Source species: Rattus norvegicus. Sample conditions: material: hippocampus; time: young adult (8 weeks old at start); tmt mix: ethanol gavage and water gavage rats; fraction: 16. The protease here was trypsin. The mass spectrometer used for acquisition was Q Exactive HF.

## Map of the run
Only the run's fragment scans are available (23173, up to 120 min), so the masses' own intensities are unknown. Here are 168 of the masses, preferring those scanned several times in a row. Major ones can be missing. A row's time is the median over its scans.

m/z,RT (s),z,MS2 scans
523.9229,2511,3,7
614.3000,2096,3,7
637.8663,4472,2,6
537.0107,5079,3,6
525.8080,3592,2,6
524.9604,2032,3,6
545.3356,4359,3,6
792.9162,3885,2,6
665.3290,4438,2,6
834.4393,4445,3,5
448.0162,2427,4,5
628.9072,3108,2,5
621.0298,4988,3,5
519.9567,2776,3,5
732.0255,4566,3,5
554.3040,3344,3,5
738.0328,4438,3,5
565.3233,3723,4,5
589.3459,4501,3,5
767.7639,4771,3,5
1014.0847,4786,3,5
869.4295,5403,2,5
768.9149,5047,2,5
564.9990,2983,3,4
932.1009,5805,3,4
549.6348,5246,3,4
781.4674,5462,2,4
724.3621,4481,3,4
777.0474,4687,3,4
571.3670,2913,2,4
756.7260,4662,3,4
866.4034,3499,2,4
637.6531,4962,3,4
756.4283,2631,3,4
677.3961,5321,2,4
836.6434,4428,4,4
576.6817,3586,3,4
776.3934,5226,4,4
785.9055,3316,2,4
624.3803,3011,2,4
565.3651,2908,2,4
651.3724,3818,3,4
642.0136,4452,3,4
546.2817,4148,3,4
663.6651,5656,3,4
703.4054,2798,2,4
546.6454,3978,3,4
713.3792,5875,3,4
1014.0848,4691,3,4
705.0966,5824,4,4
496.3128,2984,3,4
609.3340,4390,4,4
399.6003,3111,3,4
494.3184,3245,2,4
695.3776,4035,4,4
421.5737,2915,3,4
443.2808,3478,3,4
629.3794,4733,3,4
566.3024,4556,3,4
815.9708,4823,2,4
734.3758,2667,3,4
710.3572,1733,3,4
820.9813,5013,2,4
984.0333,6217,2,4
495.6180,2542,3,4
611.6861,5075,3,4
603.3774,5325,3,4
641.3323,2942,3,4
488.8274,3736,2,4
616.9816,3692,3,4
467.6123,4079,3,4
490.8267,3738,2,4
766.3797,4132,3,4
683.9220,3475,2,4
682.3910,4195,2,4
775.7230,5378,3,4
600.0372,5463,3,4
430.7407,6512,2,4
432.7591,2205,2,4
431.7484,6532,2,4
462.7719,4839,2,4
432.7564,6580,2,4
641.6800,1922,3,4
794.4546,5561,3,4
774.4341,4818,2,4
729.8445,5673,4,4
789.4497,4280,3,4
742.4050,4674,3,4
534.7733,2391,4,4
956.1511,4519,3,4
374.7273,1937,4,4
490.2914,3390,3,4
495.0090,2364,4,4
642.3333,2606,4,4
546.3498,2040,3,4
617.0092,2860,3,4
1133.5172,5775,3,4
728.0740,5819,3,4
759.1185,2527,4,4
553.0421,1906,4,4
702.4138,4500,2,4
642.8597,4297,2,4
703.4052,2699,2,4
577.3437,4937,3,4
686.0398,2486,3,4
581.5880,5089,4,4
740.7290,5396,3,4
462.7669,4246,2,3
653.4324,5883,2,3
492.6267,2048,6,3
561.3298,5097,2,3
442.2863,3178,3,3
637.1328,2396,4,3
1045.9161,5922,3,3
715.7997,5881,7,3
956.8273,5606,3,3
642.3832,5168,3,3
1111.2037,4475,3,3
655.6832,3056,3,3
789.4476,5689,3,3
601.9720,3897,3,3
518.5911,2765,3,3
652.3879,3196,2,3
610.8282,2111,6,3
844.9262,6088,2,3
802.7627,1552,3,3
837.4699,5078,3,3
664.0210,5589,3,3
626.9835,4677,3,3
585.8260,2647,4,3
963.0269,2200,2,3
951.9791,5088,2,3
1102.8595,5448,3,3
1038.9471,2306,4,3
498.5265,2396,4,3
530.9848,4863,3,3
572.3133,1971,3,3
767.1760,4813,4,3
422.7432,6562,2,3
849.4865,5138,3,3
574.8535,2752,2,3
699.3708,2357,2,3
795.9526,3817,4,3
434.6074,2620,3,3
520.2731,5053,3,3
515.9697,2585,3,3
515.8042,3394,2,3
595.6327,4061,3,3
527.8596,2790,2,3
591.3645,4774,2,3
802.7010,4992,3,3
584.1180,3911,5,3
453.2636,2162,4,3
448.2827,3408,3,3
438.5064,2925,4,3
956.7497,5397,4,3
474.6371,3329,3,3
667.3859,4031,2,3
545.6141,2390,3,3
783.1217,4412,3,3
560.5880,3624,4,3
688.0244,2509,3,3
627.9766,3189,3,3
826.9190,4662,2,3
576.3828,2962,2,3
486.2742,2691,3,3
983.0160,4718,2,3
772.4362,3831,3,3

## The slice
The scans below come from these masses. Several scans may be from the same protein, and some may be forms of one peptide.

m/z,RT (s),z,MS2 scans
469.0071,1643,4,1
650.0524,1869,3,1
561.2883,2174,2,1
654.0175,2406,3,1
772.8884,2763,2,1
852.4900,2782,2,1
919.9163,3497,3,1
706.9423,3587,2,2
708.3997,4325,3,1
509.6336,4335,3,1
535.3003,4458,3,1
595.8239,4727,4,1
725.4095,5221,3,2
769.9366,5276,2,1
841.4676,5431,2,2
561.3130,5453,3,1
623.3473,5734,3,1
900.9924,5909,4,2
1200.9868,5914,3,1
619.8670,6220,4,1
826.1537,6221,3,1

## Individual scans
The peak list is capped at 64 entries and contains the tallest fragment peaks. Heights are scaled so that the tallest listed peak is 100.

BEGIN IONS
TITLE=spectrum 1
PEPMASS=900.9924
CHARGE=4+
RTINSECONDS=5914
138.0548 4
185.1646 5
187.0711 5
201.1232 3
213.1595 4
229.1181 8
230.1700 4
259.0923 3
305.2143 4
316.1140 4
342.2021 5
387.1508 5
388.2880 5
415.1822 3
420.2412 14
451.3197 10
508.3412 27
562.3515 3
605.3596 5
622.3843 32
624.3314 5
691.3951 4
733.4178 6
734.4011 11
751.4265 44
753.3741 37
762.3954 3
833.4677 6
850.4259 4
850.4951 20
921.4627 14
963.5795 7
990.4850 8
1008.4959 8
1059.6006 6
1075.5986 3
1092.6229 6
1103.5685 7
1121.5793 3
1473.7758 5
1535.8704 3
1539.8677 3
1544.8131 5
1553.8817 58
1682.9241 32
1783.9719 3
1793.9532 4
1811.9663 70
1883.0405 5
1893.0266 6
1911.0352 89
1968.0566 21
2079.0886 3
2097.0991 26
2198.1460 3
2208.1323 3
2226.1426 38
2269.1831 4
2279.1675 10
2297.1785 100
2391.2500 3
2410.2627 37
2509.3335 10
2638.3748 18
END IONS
Peak identities: 451.3197 y1, 508.3412 y2, 622.3843 y3, 751.4265 y4, 850.4951 y5, 963.5795 y6, 1092.6229 y7, 420.2412 b1, 624.3314 b3, 753.3741 b4, 850.4259 b5, 921.4627 b6, 1008.4959 b7, 1121.5793 b8, 1553.8817 b9, 1682.9241 b10, 1811.9663 b11, 1911.0352 b12, 1968.0566 b13, 2097.0991 b14, 2226.1426 b15, 2297.1785 b16, 2410.2627 b17, 2509.3335 b18, 2638.3748 b19, 605.3596 y3-17, 733.4178 y4-18, 734.4011 y4-17, 833.4677 y5-17, 1075.5986 y7-17, 990.4850 b7-18, 1103.5685 b8-18, 1535.8704 b9-18, 1793.9532 b11-18, 1893.0266 b12-18, 2079.0886 b14-18, 2208.1323 b15-18, 2279.1675 b16-18, 1783.9719 a11, 1883.0405 a12, 2198.1460 a15, 2269.1831 a16, 185.1646 internal-IV-28, 187.0711 internal-GE, 201.1232 internal-SL, 213.1595 internal-IV, 229.1181 internal-EV, 259.0923 internal-EE, 316.1140 internal-GEE, 342.2021 internal-IVE, 387.1508 internal-GEEA, 415.1822 internal-EEVG, 562.3515 internal-K[+304.2071]E, 691.3951 internal-K[+304.2071]EE, 305.2143 cleaved tag
Proposed peptides:
1. [+304.2071]-N[+0.9840]GFEPASLK[+304.2071]EEVGEEAIVELVENGK[+304.2071] [0.99]
From: Myosin-9 (Myh9, Q62812)

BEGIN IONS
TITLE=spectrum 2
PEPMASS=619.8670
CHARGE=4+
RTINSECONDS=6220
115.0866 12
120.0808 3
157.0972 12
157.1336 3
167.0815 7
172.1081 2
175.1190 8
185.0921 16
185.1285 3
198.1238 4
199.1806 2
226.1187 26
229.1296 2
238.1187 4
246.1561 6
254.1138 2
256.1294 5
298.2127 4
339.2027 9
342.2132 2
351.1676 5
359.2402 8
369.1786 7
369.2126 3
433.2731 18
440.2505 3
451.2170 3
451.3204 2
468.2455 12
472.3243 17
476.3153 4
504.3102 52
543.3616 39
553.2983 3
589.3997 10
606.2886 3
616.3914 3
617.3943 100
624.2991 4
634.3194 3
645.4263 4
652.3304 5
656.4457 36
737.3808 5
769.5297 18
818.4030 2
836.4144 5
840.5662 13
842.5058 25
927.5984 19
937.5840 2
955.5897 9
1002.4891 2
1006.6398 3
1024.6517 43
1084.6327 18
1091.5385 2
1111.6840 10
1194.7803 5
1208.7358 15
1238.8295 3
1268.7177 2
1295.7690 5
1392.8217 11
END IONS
Peak identities: 175.1190 y1, 246.1561 y2, 359.2402 y3, 472.3243 y4, 543.3616 y5, 656.4457 y6, 769.5297 y7, 840.5662 y8, 927.5984 y9, 1024.6517 y10, 1111.6840 y11, 1208.7358 y12, 1295.7690 y13, 1392.8217 y14, 433.2731 b1, 504.3102 b2, 617.3943 b3, 842.5058 b5, 955.5897 b6, 1084.6327 b7, 1268.7177 b9, 229.1296 y2-17, 342.2132 y3-17, 1006.6398 y10-18, 937.5840 b6-18, 476.3153 a2, 589.3997 a3, 157.0972 internal-PS-28, 157.1336 internal-AL-28, 167.0815 internal-PS-18, 185.0921 internal-PS, 185.1285 internal-AL, 198.1238 internal-PQ-28, 226.1187 internal-PQ, 238.1187 internal-PSA-18, 256.1294 internal-PSA, 298.2127 internal-ALL, 339.2027 internal-LPQ, 369.1786 internal-PSPS, 369.2126 internal-PSAL, 468.2455 internal-PQLE, 553.2983 internal-PSPSAL, 652.3304 internal-PQLEPS
Proposed peptides:
1. [+304.2071]-QALPQLEPSPSPSALLALLAR [0.99]
From: Calmodulin regulated spectrin-associated protein family, member 3 (Camsap3, A0A8I6AHT4)

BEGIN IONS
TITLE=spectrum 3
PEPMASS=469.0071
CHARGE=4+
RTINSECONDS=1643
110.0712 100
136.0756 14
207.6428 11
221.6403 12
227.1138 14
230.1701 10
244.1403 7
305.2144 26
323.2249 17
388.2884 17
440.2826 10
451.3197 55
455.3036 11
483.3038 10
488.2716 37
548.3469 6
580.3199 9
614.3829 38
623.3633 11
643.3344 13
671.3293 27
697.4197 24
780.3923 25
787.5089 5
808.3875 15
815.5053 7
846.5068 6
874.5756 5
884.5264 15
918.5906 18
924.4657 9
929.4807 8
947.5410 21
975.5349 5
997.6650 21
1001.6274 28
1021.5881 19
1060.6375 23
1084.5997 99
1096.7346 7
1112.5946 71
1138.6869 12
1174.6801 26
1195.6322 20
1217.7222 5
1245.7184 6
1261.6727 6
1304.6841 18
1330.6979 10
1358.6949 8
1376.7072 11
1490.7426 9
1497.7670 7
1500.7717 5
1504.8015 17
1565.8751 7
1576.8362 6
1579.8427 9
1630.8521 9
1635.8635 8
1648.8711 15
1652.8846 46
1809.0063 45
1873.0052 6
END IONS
Peak identities: 451.3197 y1, 614.3829 y2, 548.3469 b2, 815.5053 b5, 975.5349 b6, 488.2716 b6^2, 1112.5946 b7, 697.4197 y3-64, 1261.6727 y8-64, 1195.6322 b8-64, 1358.6949 b9-64, 787.5089 a5, 947.5410 a6, 1084.5997 a7, 1873.0052 p, 110.0712 imm. H, 136.0756 imm. Y, 305.2144 cleaved tag
Proposed peptides:
1. [+304.2071]-SRPGLC[+57.0215]HM[+15.9949]YK[+304.2071] [0.99]
From: Myelin basic protein (Mbp, P02688)

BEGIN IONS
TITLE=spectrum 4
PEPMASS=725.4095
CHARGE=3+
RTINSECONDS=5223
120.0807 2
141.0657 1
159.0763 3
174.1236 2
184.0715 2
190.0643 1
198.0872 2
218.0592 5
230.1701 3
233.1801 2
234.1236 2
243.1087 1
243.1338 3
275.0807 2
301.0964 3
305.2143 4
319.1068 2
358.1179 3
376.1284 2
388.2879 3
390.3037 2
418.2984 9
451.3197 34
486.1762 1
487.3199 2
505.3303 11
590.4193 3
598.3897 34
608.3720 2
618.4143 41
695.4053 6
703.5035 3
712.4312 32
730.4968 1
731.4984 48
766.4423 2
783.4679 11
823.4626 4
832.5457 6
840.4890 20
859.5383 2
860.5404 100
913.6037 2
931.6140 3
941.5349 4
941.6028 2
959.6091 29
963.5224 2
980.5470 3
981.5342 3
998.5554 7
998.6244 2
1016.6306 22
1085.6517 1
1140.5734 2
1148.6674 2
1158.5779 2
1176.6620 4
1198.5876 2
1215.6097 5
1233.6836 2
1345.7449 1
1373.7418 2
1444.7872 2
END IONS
Peak identities: 451.3197 y1, 598.3897 y2, 712.4312 y3, 783.4679 y4, 840.4890 y5, 941.5349 y6, 998.5554 y7, 1215.6097 y9, 418.2984 b1, 505.3303 b2, 618.4143 b3, 731.4984 b4, 860.5404 b5, 959.6091 b6, 1016.6306 b7, 1176.6620 b8, 1233.6836 b9, 695.4053 y3-17, 766.4423 y4-17, 823.4626 y5-17, 980.5470 y7-18, 981.5342 y7-17, 1140.5734 y8-18, 1198.5876 y9-17, 487.3199 b2-18, 941.6028 b6-18, 998.6244 b7-18, 1373.7418 b11-18, 1444.7872 b12-18, 390.3037 a1, 590.4193 a3, 703.5035 a4, 832.5457 a5, 931.6140 a6, 1148.6674 a8, 141.0657 internal-GT-18, 159.0763 internal-GT, 190.0643 internal-GC[+57.0215]-28, 218.0592 internal-GC[+57.0215], 243.1087 internal-GAN, 243.1338 internal-LE, 275.0807 internal-GC[+57.0215]G, 301.0964 internal-C[+57.0215]GT-18, 319.1068 internal-C[+57.0215]GT, 376.1284 internal-GC[+57.0215]GT, 120.0807 imm. F, 305.2143 cleaved tag
Proposed peptides:
1. [+304.2071]-LSLLEVGC[+57.0215]GTGANFK[+304.2071] [0.99]
From: Thiol methyltransferase 1A (Tmt1a, Q3KRE2)

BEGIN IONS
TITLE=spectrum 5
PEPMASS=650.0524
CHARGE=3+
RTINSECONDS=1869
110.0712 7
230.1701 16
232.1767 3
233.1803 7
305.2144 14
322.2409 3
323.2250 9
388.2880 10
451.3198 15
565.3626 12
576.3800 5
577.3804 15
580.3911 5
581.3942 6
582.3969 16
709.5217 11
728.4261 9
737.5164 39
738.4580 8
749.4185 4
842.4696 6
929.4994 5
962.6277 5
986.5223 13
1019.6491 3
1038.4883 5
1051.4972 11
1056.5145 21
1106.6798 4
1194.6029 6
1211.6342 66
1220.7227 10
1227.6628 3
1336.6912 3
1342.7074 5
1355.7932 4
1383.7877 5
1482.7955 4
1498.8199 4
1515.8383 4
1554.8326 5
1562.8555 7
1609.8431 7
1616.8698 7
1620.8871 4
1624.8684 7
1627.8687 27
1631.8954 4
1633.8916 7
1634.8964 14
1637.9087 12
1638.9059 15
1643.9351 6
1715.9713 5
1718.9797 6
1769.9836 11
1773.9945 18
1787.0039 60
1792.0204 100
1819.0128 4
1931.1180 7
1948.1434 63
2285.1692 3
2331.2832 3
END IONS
Peak identities: 451.3198 y1, 565.3626 y2, 728.4261 y3, 842.4696 y4, 929.4994 y5, 986.5223 y6, 1211.6342 y8, 737.5164 b1, 962.6277 b3, 1019.6491 b4, 1106.6798 b5, 1220.7227 b6, 1383.7877 b7, 749.4185 b8^2, 1194.6029 y8-17, 709.5217 a1, 1355.7932 a7, 1948.1434 p, 305.2144 cleaved tag
Proposed peptides:
1. [+304.2071]-K[+304.2071]PQGSNYNK[+304.2071] [0.99]
From: PNMA family member 8A (Pnma8a, A0ABK0LV36)

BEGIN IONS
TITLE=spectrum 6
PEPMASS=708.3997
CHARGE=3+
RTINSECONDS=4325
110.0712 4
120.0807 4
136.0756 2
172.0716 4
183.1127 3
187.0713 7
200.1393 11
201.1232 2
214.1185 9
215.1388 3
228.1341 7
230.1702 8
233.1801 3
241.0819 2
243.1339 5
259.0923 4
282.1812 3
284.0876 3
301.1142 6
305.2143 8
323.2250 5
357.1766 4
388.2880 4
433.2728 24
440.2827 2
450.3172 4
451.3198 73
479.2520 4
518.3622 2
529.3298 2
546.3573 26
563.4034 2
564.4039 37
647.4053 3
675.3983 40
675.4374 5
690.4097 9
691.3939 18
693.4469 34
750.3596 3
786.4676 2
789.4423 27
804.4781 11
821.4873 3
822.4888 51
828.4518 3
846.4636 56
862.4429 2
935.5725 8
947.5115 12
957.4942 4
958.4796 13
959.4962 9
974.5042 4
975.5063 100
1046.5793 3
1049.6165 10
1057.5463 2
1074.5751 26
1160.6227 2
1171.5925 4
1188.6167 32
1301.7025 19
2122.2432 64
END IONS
Peak identities: 451.3198 y1, 564.4039 y2, 693.4469 y3, 822.4888 y4, 935.5725 y5, 1049.6165 y6, 433.2728 b1, 546.3573 b2, 675.3983 b3, 789.4423 b4, 846.4636 b5, 975.5063 b6, 1074.5751 b7, 1188.6167 b8, 1301.7025 b9, 675.4374 y3-18, 804.4781 y4-18, 529.3298 b2-17, 828.4518 b5-18, 957.4942 b6-18, 958.4796 b6-17, 1057.5463 b7-17, 1171.5925 b8-17, 518.3622 a2, 647.4053 a3, 947.5115 a6, 1046.5793 a7, 1160.6227 a8, 172.0716 internal-NG, 187.0713 internal-GE, 200.1393 internal-NI-28, 214.1185 internal-VN, 215.1388 internal-LE-28, 228.1341 internal-NI, 241.0819 internal-EE-18, 243.1339 internal-LE, 259.0923 internal-EE, 301.1142 internal-ENG, 357.1766 internal-LEN, 305.2143 cleaved tag
Proposed peptides:
1. [+304.2071]-QLENGEVNIEELK[+304.2071] [0.99]
From: Dual specificity calcium/calmodulin-dependent 3',5'-cyclic nucleotide phosphodiesterase 1B (Pde1b, Q01066)

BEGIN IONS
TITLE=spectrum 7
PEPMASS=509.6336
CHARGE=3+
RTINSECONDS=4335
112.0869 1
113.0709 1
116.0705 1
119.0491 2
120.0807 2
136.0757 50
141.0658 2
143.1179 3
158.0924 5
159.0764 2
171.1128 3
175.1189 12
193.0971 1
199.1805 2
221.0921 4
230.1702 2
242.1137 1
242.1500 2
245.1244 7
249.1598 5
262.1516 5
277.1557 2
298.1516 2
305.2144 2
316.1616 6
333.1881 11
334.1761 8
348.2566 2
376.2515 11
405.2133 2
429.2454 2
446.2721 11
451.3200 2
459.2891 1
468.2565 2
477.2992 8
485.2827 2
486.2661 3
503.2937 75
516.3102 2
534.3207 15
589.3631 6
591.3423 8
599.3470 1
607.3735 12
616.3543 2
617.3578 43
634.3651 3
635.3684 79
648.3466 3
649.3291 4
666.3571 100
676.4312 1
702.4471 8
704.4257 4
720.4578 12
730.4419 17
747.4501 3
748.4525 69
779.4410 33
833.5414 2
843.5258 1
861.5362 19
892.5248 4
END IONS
Peak identities: 175.1189 y1, 262.1516 y2, 333.1881 y3, 446.2721 y4, 503.2937 y5, 666.3571 y6, 779.4410 y7, 892.5248 y8, 376.2515 b1, 477.2992 b2, 534.3207 b3, 635.3684 b4, 748.4525 b5, 861.5362 b6, 158.0924 y1-17, 245.1244 y2-17, 316.1616 y3-17, 429.2454 y4-17, 485.2827 y5-18, 486.2661 y5-17, 648.3466 y6-18, 649.3291 y6-17, 459.2891 b2-18, 516.3102 b3-18, 617.3578 b4-18, 730.4419 b5-18, 843.5258 b6-18, 348.2566 a1, 607.3735 a4, 720.4578 a5, 833.5414 a6, 141.0658 internal-TG-18, 143.1179 internal-GL-28, 159.0764 internal-TG, 171.1128 internal-GL, 193.0971 internal-YG-28, 221.0921 internal-YG, 242.1500 internal-GLA, 249.1598 internal-LY-28, 277.1557 internal-LY, 334.1761 internal-LYG, 405.2133 internal-YGLA, 112.0869 imm. R-17, 136.0757 imm. Y, 305.2144 cleaved tag
Proposed peptides:
1. [+304.2071]-ATGTLLYGLASR [0.99]
From: Glutamine--tRNA ligase (Qars1, Q66H61)

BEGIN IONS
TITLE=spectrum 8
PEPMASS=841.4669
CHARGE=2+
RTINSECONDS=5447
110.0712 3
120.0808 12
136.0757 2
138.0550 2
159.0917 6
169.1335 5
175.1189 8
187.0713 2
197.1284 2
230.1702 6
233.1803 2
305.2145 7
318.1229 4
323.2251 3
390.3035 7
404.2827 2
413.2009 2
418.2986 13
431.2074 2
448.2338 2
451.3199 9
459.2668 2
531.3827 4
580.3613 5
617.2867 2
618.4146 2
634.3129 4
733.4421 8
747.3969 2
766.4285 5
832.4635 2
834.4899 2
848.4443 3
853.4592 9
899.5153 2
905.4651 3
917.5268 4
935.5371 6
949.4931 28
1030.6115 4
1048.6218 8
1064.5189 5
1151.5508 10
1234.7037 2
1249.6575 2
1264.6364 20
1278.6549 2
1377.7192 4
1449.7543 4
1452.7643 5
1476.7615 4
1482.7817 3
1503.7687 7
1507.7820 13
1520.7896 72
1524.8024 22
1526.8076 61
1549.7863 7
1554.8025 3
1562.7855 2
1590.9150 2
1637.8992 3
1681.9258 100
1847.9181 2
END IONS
Peak identities: 175.1189 y1, 448.2338 y3, 634.3129 y4, 747.3969 y5, 848.4443 y6, 949.4931 y7, 1064.5189 y8, 1151.5508 y9, 1264.6364 y10, 418.2986 b1, 531.3827 b2, 618.4146 b3, 733.4421 b4, 834.4899 b5, 935.5371 b6, 1048.6218 b7, 1234.7037 b8, 318.1229 y2-17, 431.2074 y3-17, 617.2867 y4-17, 917.5268 b6-18, 1030.6115 b7-18, 390.3035 a1, 832.4635 p-18^2, 1681.9258 p, 159.0917 imm. W, 305.2145 cleaved tag
Proposed peptides:
1. [+304.2071]-ILSDTTLWLC[+57.0215]R [0.99]
From: Pyridoxal-dependent decarboxylase domain-containing protein 1 (Pdxdc1, A0A1W2Q6L1)

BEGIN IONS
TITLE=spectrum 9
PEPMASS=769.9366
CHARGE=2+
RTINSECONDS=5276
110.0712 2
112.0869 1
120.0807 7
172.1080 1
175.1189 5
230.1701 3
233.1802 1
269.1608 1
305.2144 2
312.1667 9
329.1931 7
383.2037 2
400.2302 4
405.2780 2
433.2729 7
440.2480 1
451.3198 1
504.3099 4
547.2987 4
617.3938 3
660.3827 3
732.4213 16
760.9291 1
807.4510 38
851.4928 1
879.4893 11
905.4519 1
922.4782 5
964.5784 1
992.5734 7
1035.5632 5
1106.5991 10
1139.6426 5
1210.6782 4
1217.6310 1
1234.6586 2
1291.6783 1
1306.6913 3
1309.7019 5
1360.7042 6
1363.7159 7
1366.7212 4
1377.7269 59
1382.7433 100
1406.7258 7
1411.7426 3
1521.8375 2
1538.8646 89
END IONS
Peak identities: 175.1189 y1, 329.1931 y3, 400.2302 y4, 547.2987 y5, 660.3827 y6, 807.4510 y7, 922.4782 y8, 1035.5632 y9, 1106.5991 y10, 433.2729 b1, 504.3099 b2, 617.3938 b3, 732.4213 b4, 879.4893 b5, 992.5734 b6, 1139.6426 b7, 1210.6782 b8, 312.1667 y3-17, 383.2037 y4-17, 905.4519 y8-17, 405.2780 a1, 851.4928 a5, 964.5784 a6, 760.9291 p-18^2, 1538.8646 p, 112.0869 imm. R-17, 120.0807 imm. F, 305.2144 cleaved tag
Proposed peptides:
1. [+304.2071]-QALDFIFAPGR [0.99]
From: Aspartate beta-hydroxylase domain-containing protein 2 (Asphd2, Q5HZW3)

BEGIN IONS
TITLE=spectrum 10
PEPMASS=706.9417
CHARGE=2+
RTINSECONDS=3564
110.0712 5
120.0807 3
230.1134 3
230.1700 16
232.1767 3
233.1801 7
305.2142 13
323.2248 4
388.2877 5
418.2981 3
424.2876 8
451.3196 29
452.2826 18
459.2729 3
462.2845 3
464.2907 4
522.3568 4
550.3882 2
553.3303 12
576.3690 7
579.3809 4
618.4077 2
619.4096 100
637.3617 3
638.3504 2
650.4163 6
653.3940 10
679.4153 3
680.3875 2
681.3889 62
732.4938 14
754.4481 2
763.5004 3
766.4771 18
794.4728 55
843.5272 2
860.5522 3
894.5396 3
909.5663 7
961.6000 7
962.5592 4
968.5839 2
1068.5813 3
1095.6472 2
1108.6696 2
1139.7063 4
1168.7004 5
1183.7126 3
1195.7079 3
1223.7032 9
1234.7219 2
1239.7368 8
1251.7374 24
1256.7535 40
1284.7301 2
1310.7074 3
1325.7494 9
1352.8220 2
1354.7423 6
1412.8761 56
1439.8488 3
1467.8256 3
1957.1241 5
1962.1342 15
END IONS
Peak identities: 451.3196 y1, 522.3568 y2, 619.4096 y3, 732.4938 y4, 860.5522 y5, 961.6000 y6, 452.2826 b1, 553.3303 b2, 681.3889 b3, 794.4728 b4, 962.5592 b6, 843.5272 y5-17, 424.2876 a1, 653.3940 a3, 766.4771 a4, 1412.8761 p, 230.1134 internal-TQ, 120.0807 imm. F, 305.2142 cleaved tag
Proposed peptides:
1. [+304.2071]-FTQIPAK[+304.2071] [0.99]
From: Calmodulin regulated spectrin-associated protein family, member 3 (Camsap3, A0A8I6AHT4)

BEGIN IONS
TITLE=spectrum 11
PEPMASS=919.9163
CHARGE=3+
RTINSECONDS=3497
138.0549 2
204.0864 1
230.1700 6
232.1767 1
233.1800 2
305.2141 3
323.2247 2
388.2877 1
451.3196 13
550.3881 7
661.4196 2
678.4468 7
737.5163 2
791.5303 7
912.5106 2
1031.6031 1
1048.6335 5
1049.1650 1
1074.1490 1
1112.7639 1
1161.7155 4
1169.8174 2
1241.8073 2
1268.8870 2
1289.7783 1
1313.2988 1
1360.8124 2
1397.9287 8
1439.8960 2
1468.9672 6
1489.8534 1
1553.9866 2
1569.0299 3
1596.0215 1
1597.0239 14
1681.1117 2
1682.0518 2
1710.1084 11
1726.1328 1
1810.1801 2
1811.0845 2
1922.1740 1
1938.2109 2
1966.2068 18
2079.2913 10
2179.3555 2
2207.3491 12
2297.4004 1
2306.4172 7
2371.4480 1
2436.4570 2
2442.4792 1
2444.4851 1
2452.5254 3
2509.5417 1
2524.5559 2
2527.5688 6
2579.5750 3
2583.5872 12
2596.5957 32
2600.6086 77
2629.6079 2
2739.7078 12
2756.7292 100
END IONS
Peak identities: 451.3196 y1, 550.3881 y2, 678.4468 y3, 791.5303 y4, 1048.6335 y6, 1161.7155 y7, 1289.7783 y8, 1360.8124 y9, 1489.8534 y10, 737.5163 b1, 1169.8174 b2, 1268.8870 b3, 1397.9287 b4, 1468.9672 b5, 1597.0239 b6, 1710.1084 b7, 661.4196 y3-17, 1031.6031 y6-17, 1569.0299 a6, 305.2141 cleaved tag
Proposed peptides:
1. [+304.2071]-K[+304.2071]K[+304.2071]VEAQLQELQVK[+304.2071] [0.99]
From: Myosin-9 (Myh9, Q62812)

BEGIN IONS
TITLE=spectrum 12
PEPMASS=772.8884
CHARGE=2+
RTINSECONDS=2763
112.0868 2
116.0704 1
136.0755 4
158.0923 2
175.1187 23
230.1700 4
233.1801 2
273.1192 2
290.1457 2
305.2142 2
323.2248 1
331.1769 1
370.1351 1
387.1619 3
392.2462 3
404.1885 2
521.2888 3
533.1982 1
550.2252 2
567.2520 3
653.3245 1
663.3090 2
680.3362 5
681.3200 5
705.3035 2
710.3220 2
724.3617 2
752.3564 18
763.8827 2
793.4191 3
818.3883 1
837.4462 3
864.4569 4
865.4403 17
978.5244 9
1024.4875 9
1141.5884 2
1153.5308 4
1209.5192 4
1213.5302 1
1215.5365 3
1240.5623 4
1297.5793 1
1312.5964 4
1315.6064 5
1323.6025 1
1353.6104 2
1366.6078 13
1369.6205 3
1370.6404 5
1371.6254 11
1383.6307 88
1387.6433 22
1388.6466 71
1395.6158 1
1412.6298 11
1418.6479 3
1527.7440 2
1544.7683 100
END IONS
Peak identities: 175.1187 y1, 290.1457 y2, 404.1885 y3, 567.2520 y4, 680.3362 y5, 793.4191 y6, 864.4569 y7, 1024.4875 y8, 1153.5308 y9, 392.2462 b1, 521.2888 b2, 681.3200 b3, 752.3564 b4, 865.4403 b5, 978.5244 b6, 1141.5884 b7, 158.0923 y1-17, 273.1192 y2-17, 387.1619 y3-17, 550.2252 y4-17, 663.3090 b3-18, 653.3245 a3, 724.3617 a4, 837.4462 a5, 763.8827 p-18^2, 1544.7683 p, 112.0868 imm. R-17, 136.0755 imm. Y, 305.2142 cleaved tag
Proposed peptides:
1. [+304.2071]-SEC[+57.0215]AILYNDR [0.99]
From: Dual specificity calcium/calmodulin-dependent 3',5'-cyclic nucleotide phosphodiesterase 1B (Pde1b, Q01066)

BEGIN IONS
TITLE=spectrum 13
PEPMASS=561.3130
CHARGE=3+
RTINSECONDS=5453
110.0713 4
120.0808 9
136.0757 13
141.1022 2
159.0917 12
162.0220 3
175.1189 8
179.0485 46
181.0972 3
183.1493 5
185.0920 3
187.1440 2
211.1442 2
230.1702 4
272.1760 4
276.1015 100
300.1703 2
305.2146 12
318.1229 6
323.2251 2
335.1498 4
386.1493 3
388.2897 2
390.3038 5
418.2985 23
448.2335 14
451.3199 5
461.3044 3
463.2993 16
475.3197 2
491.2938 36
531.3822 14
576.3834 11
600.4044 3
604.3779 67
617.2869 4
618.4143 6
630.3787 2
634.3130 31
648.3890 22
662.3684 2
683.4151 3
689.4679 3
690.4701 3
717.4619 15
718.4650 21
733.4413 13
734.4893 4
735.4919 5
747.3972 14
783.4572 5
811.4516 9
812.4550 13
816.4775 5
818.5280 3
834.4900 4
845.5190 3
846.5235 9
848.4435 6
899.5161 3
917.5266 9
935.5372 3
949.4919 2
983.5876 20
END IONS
Same neutral mass as scan 8, in a different charge state and at about the same time. The peaks in common include scan 8's b5, b6, y1, y3, y4, y5, y6 and y7.
Peak identities: 175.1189 y1, 335.1498 y2, 448.2335 y3, 634.3130 y4, 747.3972 y5, 848.4435 y6, 949.4919 y7, 418.2985 b1, 531.3822 b2, 618.4143 b3, 733.4413 b4, 834.4900 b5, 935.5372 b6, 318.1229 y2-17, 617.2869 y4-17, 600.4044 b3-18, 816.4775 b5-18, 917.5266 b6-18, 390.3038 a1, 159.0917 imm. W, 305.2146 cleaved tag
Proposed peptides:
1. [+304.2071]-ILSDTTLWLC[+57.0215]R [0.99]
From: Pyridoxal-dependent decarboxylase domain-containing protein 1 (Pdxdc1, A0A1W2Q6L1)

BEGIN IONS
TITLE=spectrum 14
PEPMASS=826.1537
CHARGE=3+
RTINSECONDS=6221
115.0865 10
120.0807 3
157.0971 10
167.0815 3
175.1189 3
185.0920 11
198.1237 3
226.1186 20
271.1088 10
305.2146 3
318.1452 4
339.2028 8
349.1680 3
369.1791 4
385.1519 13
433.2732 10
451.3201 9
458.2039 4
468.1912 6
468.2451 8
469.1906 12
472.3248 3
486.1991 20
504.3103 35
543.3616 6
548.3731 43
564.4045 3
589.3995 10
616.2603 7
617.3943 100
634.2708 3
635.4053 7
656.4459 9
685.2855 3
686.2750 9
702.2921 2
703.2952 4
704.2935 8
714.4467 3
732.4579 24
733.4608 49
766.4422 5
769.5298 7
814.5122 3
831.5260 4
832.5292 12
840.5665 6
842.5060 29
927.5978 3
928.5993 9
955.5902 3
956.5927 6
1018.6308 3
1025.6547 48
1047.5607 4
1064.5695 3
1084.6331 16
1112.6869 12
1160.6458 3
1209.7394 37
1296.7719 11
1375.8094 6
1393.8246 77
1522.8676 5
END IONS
The same neutral mass as scan 2, at another charge and at about the same time. Shared peaks include scan 2's b7, y1, y4, y5, y6, y7, y8 and y9.
Peak identities: 175.1189 y1, 472.3248 y4, 543.3616 y5, 656.4459 y6, 769.5298 y7, 840.5665 y8, 927.5978 y9, 433.2732 b1, 504.3103 b2, 617.3943 b3, 714.4467 b4, 842.5060 b5, 955.5902 b6, 1084.6331 b7, 589.3995 a3, 814.5122 a5, 339.2028 internal-LPQ, 369.1791 internal-PSPS, 468.2451 internal-PQLE, 305.2146 cleaved tag
Proposed peptides:
1. [+304.2071]-QALPQLEPSPSPSALLALLAR [0.99]
From: Calmodulin regulated spectrin-associated protein family, member 3 (Camsap3, A0A8I6AHT4)

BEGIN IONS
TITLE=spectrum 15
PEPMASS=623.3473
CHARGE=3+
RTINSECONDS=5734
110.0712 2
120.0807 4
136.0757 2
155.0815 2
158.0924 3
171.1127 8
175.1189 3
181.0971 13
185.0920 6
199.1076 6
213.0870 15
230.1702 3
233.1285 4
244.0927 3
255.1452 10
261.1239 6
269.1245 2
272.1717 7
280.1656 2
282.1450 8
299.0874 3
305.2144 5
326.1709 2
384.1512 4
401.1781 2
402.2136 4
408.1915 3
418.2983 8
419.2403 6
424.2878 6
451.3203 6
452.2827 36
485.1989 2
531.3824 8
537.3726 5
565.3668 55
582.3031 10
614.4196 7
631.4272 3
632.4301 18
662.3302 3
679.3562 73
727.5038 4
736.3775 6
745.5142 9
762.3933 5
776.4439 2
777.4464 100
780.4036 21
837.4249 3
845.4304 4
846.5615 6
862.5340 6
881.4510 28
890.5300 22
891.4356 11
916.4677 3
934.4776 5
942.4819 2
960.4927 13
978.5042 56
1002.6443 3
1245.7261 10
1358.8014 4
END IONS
Peak identities: 175.1189 y1, 272.1717 y2, 419.2403 y3, 582.3031 y4, 679.3562 y5, 780.4036 y6, 881.4510 y7, 978.5042 y8, 452.2827 b1, 565.3668 b2, 777.4464 b4, 890.5300 b5, 158.0924 y1-17, 255.1452 y2-17, 402.2136 y3-17, 662.3302 y5-17, 762.3933 y6-18, 960.4927 y8-18, 424.2878 a1, 537.3726 a2, 862.5340 a5, 171.1127 internal-PT-28, 181.0971 internal-PT-18, 185.0920 internal-PD-28, 199.1076 internal-PT, 213.0870 internal-PD, 233.1285 internal-PY-28, 261.1239 internal-PY, 326.1709 internal-LPD, 408.1915 internal-PYF, 120.0807 imm. F, 136.0757 imm. Y, 305.2144 cleaved tag
Proposed peptides:
1. [+304.2071]-FLPDLPTTPYFPR [0.99]
From: Aspartate beta-hydroxylase domain-containing protein 2 (Asphd2, Q5HZW3)

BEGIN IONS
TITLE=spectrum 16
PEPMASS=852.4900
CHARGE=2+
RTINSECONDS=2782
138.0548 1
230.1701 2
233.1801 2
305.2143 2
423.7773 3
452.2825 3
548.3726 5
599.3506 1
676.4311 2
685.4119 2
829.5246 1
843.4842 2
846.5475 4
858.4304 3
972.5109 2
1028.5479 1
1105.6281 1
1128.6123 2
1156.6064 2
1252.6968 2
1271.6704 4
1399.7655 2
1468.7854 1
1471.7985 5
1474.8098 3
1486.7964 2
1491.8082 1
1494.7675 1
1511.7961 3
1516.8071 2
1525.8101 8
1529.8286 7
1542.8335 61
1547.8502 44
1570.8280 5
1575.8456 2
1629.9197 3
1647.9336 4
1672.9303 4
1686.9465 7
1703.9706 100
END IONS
Peak identities: 548.3726 y2, 676.4311 y4, 846.5475 y5, 423.7773 y5^2, 1105.6281 y8, 1252.6968 y9, 452.2825 b1, 599.3506 b2, 858.4304 b5, 1028.5479 b6, 1156.6064 b8, 829.5246 y5-17, 1128.6123 a8, 843.4842 p-18^2, 1703.9706 p, 305.2143 cleaved tag
Proposed peptides:
1. [+304.2071]-FFSGDR[+14.0157]GAPK[+304.2071] [0.40]
From: Myelin basic protein (Mbp, P02688), if the peptide is right

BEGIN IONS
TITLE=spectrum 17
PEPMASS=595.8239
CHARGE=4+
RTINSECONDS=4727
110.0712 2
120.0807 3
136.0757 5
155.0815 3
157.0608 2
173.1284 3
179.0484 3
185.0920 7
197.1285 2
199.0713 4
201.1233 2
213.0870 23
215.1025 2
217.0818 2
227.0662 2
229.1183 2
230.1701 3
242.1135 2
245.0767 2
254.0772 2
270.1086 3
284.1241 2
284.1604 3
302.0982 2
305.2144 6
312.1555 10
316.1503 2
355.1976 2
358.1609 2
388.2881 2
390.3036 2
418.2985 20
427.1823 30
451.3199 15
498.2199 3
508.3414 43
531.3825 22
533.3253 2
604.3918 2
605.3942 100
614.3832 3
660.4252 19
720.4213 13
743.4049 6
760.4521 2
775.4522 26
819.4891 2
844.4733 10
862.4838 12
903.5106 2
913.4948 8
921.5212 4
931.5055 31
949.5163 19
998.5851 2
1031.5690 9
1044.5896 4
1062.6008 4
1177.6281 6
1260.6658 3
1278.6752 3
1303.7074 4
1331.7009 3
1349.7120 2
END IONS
Peak identities: 451.3199 y1, 508.3414 y2, 605.3942 y3, 720.4213 y4, 819.4891 y5, 1031.5690 y7, 418.2985 b1, 531.3825 b2, 660.4252 b3, 775.4522 b4, 862.4838 b5, 949.5163 b6, 1062.6008 b7, 1177.6281 b8, 1278.6752 b9, 1349.7120 b10, 844.4733 b5-18, 931.5055 b6-18, 1044.5896 b7-18, 1260.6658 b9-18, 1331.7009 b10-18, 390.3036 a1, 921.5212 a6, 155.0815 internal-PG, 173.1284 internal-SL-28, 185.0920 internal-PD-28, 199.0713 internal-DT-18, 201.1233 internal-SL, 213.0870 internal-PD, 215.1025 internal-DV, 217.0818 internal-DT, 227.0662 internal-ED-18, 229.1183 internal-LD, 245.0767 internal-ED, 270.1086 internal-DPG, 284.1241 internal-APD, 312.1555 internal-PDV, 316.1503 internal-SLD, 358.1609 internal-LED, 427.1823 internal-PDVD, 305.2144 cleaved tag
Proposed peptides:
1. [+304.2071]-LLEDSSLDTAPDVDPGK[+304.2071] [0.99]
From: RAS protein activator like 1 (Rasal1, D3ZHY9)

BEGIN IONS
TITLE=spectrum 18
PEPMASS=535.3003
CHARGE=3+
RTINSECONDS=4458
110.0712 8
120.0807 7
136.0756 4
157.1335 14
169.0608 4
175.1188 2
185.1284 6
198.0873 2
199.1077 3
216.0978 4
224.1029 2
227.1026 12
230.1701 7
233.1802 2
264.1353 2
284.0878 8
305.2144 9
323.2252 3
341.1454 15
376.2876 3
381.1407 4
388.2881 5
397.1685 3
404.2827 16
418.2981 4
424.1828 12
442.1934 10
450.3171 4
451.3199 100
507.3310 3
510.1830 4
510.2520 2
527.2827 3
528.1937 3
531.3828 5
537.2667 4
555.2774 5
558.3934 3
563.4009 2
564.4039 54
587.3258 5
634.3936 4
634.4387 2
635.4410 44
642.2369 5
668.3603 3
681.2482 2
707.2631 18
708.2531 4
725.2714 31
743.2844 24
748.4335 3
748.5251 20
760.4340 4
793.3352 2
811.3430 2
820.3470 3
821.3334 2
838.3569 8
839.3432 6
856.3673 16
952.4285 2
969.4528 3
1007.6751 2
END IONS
Peak identities: 451.3199 y1, 564.4039 y2, 635.4410 y3, 748.5251 y4, 528.1937 b5, 642.2369 b6, 743.2844 b7, 856.3673 b8, 969.4528 b9, 169.0608 b2-18, 284.0878 b3-18, 381.1407 b4-18, 510.1830 b5-18, 725.2714 b7-18, 838.3569 b8-18, 839.3432 b8-17, 952.4285 b9-17, 157.1335 internal-LA-28, 185.1284 internal-LA, 198.0873 internal-NT-18, 199.1077 internal-PE-28, 216.0978 internal-NT, 227.1026 internal-PE, 341.1454 internal-PEN, 442.1934 internal-PENT, 555.2774 internal-PENTL, 668.3603 internal-PENTLL, 305.2144 cleaved tag
Proposed peptides:
1. EGDPENTLLALK[+304.2071] [0.99]
From: IQ motif containing GTPase activating protein 2 (Iqgap2, A0A8I6AM38)

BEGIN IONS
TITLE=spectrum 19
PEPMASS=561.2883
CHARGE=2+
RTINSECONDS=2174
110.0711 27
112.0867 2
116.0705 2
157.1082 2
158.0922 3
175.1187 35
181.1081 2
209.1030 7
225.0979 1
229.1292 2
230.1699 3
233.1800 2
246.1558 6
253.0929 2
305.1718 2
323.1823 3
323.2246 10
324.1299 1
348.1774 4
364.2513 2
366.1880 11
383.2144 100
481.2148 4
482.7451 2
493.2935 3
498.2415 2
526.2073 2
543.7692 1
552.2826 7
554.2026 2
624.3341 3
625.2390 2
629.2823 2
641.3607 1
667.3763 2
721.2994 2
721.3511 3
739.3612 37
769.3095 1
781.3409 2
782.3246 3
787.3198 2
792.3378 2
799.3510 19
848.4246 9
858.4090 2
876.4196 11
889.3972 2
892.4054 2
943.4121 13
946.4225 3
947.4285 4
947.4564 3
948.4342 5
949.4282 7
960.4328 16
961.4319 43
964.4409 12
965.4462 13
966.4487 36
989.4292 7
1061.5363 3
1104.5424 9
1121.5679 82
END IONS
Peak identities: 175.1187 y1, 246.1558 y2, 383.2144 y3, 498.2415 y4, 629.2823 y5, 493.2935 b2, 624.3341 b3, 739.3612 b4, 876.4196 b5, 947.4564 b6, 157.1082 y1-18, 158.0922 y1-17, 229.1292 y2-17, 366.1880 y3-17, 481.2148 y4-17, 721.3511 b4-18, 858.4090 b5-18, 364.2513 a1, 848.4246 a5, 552.2826 p-18^2, 1121.5679 p, 181.1081 internal-HA-28, 209.1030 internal-HA, 225.0979 internal-DH-28, 253.0929 internal-DH, 324.1299 internal-DHA, 110.0711 imm. H, 112.0867 imm. R-17
Proposed peptides:
1. [+304.2071]-STMDHAR [0.98]
From: Myelin basic protein (Mbp, P02688)

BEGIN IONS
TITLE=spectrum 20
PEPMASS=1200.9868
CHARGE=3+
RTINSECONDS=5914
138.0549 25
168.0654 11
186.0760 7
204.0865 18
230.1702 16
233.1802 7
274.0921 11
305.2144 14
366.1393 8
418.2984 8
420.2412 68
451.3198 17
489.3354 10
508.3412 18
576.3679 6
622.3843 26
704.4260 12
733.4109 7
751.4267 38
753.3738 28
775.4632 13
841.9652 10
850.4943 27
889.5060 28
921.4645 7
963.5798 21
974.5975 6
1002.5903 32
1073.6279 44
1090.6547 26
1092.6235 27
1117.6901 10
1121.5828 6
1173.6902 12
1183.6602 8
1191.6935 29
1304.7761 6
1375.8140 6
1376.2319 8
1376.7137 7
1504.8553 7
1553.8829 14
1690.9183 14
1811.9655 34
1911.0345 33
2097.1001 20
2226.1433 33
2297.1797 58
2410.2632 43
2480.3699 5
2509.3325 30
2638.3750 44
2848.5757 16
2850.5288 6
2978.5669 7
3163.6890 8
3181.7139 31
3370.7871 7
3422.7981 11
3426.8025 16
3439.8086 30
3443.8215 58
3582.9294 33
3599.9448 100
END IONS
The same neutral mass as scan 1, in a different charge state and at about the same time. The peaks in common include scan 1's b19, y1, y2, y3, y4, y5, y6 and y7.
Peak identities: 451.3198 y1, 508.3412 y2, 622.3843 y3, 751.4267 y4, 850.4943 y5, 963.5798 y6, 1092.6235 y7, 1191.6935 y8, 1304.7761 y9, 1375.8140 y10, 1504.8553 y11, 1690.9183 y13, 2480.3699 y17, 2848.5757 y21, 3181.7139 y24, 420.2412 b1, 753.3738 b4, 921.4645 b6, 1121.5828 b8, 1553.8829 b9, 841.9652 b10^2, 1811.9655 b11, 1911.0345 b12, 2097.1001 b14, 2226.1433 b15, 2297.1797 b16, 2410.2632 b17, 2509.3325 b18, 2638.3750 b19, 1376.2319 b20^2, 2850.5288 b21, 733.4109 y4-18, 1173.6902 y8-18, 3163.6890 y24-18, 305.2144 cleaved tag
Proposed peptides:
1. [+304.2071]-N[+0.9840]GFEPASLK[+304.2071]EEVGEEAIVELVENGK[+304.2071] [0.99]
From: Myosin-9 (Myh9, Q62812)

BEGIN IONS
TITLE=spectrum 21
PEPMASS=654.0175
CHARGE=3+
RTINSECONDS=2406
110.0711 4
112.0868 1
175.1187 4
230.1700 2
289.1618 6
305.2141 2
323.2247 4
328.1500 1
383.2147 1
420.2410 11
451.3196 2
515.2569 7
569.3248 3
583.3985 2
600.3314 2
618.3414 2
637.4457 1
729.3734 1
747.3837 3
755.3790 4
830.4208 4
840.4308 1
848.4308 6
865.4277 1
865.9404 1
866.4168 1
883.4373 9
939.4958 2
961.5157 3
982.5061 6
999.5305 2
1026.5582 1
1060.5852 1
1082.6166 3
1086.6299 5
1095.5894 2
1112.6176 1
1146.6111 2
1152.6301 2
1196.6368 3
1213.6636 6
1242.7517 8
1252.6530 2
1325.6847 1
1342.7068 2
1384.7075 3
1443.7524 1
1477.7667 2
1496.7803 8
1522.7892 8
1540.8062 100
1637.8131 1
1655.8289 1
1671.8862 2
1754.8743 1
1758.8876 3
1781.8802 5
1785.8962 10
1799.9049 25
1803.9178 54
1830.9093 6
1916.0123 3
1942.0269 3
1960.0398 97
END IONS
Peak identities: 175.1187 y1, 289.1618 y3, 515.2569 y5, 999.5305 y9, 1112.6176 y10, 1213.6636 y11, 1342.7068 y12, 1443.7524 y13, 1540.8062 y14, 420.2410 b1, 618.3414 b3, 747.3837 b4, 848.4308 b5, 961.5157 b6, 1060.5852 b7, 1671.8862 b12, 755.3790 y7-17, 883.4373 y8-17, 982.5061 y9-17, 1095.5894 y10-17, 1196.6368 y11-17, 1325.6847 y12-17, 1522.7892 y14-18, 600.3314 b3-18, 729.3734 b4-18, 830.4208 b5-18, 1960.0398 p, 328.1500 internal-PTE, 112.0868 imm. R-17, 305.2141 cleaved tag
Proposed peptides:
1. [+304.2071]-DPTETLVQTRPEGGR [0.99]
From: RIKEN cDNA D430041D05 gene like (G2, A0A8I6GJS5)

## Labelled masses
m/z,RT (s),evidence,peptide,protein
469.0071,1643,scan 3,[+304.2071]-SRPGLC[+57.0215]HM[+15.9949]YK[+304.2071],Mbp
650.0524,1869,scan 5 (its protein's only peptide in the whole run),[+304.2071]-K[+304.2071]PQGSNYNK[+304.2071],Pnma8a (rests on one peptide)
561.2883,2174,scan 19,[+304.2071]-STMDHAR,Mbp
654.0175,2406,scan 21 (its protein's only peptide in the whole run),[+304.2071]-DPTETLVQTRPEGGR,RIKEN cDNA D430041D05 gene like (A0A8I6GJS5) (rests on one peptide)
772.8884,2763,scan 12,[+304.2071]-SEC[+57.0215]AILYNDR,Pde1b
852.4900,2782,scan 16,[+304.2071]-FFSGDR[+14.0157]GAPK[+304.2071] (only a guess),"Mbp, if the peptide is right"
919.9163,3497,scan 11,[+304.2071]-K[+304.2071]K[+304.2071]VEAQLQELQVK[+304.2071],Myh9
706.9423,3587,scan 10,[+304.2071]-FTQIPAK[+304.2071],Camsap3
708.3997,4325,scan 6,[+304.2071]-QLENGEVNIEELK[+304.2071],Pde1b
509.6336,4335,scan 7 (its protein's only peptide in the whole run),[+304.2071]-ATGTLLYGLASR,Qars1 (rests on one peptide)
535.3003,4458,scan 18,EGDPENTLLALK[+304.2071],Iqgap2
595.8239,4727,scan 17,[+304.2071]-LLEDSSLDTAPDVDPGK[+304.2071],Rasal1
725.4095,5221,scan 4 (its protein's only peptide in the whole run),[+304.2071]-LSLLEVGC[+57.0215]GTGANFK[+304.2071],Tmt1a (rests on one peptide)
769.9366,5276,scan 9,[+304.2071]-QALDFIFAPGR,Asphd2
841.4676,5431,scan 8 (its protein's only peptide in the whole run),[+304.2071]-ILSDTTLWLC[+57.0215]R,Pdxdc1 (rests on one peptide)
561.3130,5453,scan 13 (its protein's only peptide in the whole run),[+304.2071]-ILSDTTLWLC[+57.0215]R,Pdxdc1 (rests on one peptide)
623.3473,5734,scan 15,[+304.2071]-FLPDLPTTPYFPR,Asphd2
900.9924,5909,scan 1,[+304.2071]-N[+0.9840]GFEPASLK[+304.2071]EEVGEEAIVELVENGK[+304.2071],Myh9
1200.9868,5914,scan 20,[+304.2071]-N[+0.9840]GFEPASLK[+304.2071]EEVGEEAIVELVENGK[+304.2071],Myh9
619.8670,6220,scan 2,[+304.2071]-QALPQLEPSPSPSALLALLAR,Camsap3
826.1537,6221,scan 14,[+304.2071]-QALPQLEPSPSPSALLALLAR,Camsap3

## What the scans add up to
- Scans 1, 11 and 20: 2 peptides of Myosin-9 (Myh9, Q62812). These scans cover residues 39-63 and 1248-1260 of its 1961 residues.
- Scans 2, 10 and 14: 2 peptides of Calmodulin regulated spectrin-associated protein family, member 3 (Camsap3, A0A8I6AHT4). These scans cover residues 90-110 and 1243-1249 of its 1281 residues.
- Scans 3 and 19: 2 peptides of Myelin basic protein (Mbp, P02688). These scans cover residues 20-26 and 76-85 of its 195 residues. Scan 16 may belong here too.
- Scans 6 and 12: 2 peptides of Dual specificity calcium/calmodulin-dependent 3',5'-cyclic nucleotide phosphodiesterase 1B (Pde1b, Q01066). These scans cover residues 44-56 and 279-288 of its 535 residues.
- Scans 9 and 15: 2 peptides of Aspartate beta-hydroxylase domain-containing protein 2 (Asphd2, Q5HZW3). These scans cover residues 143-155 and 333-343 of its 343 residues.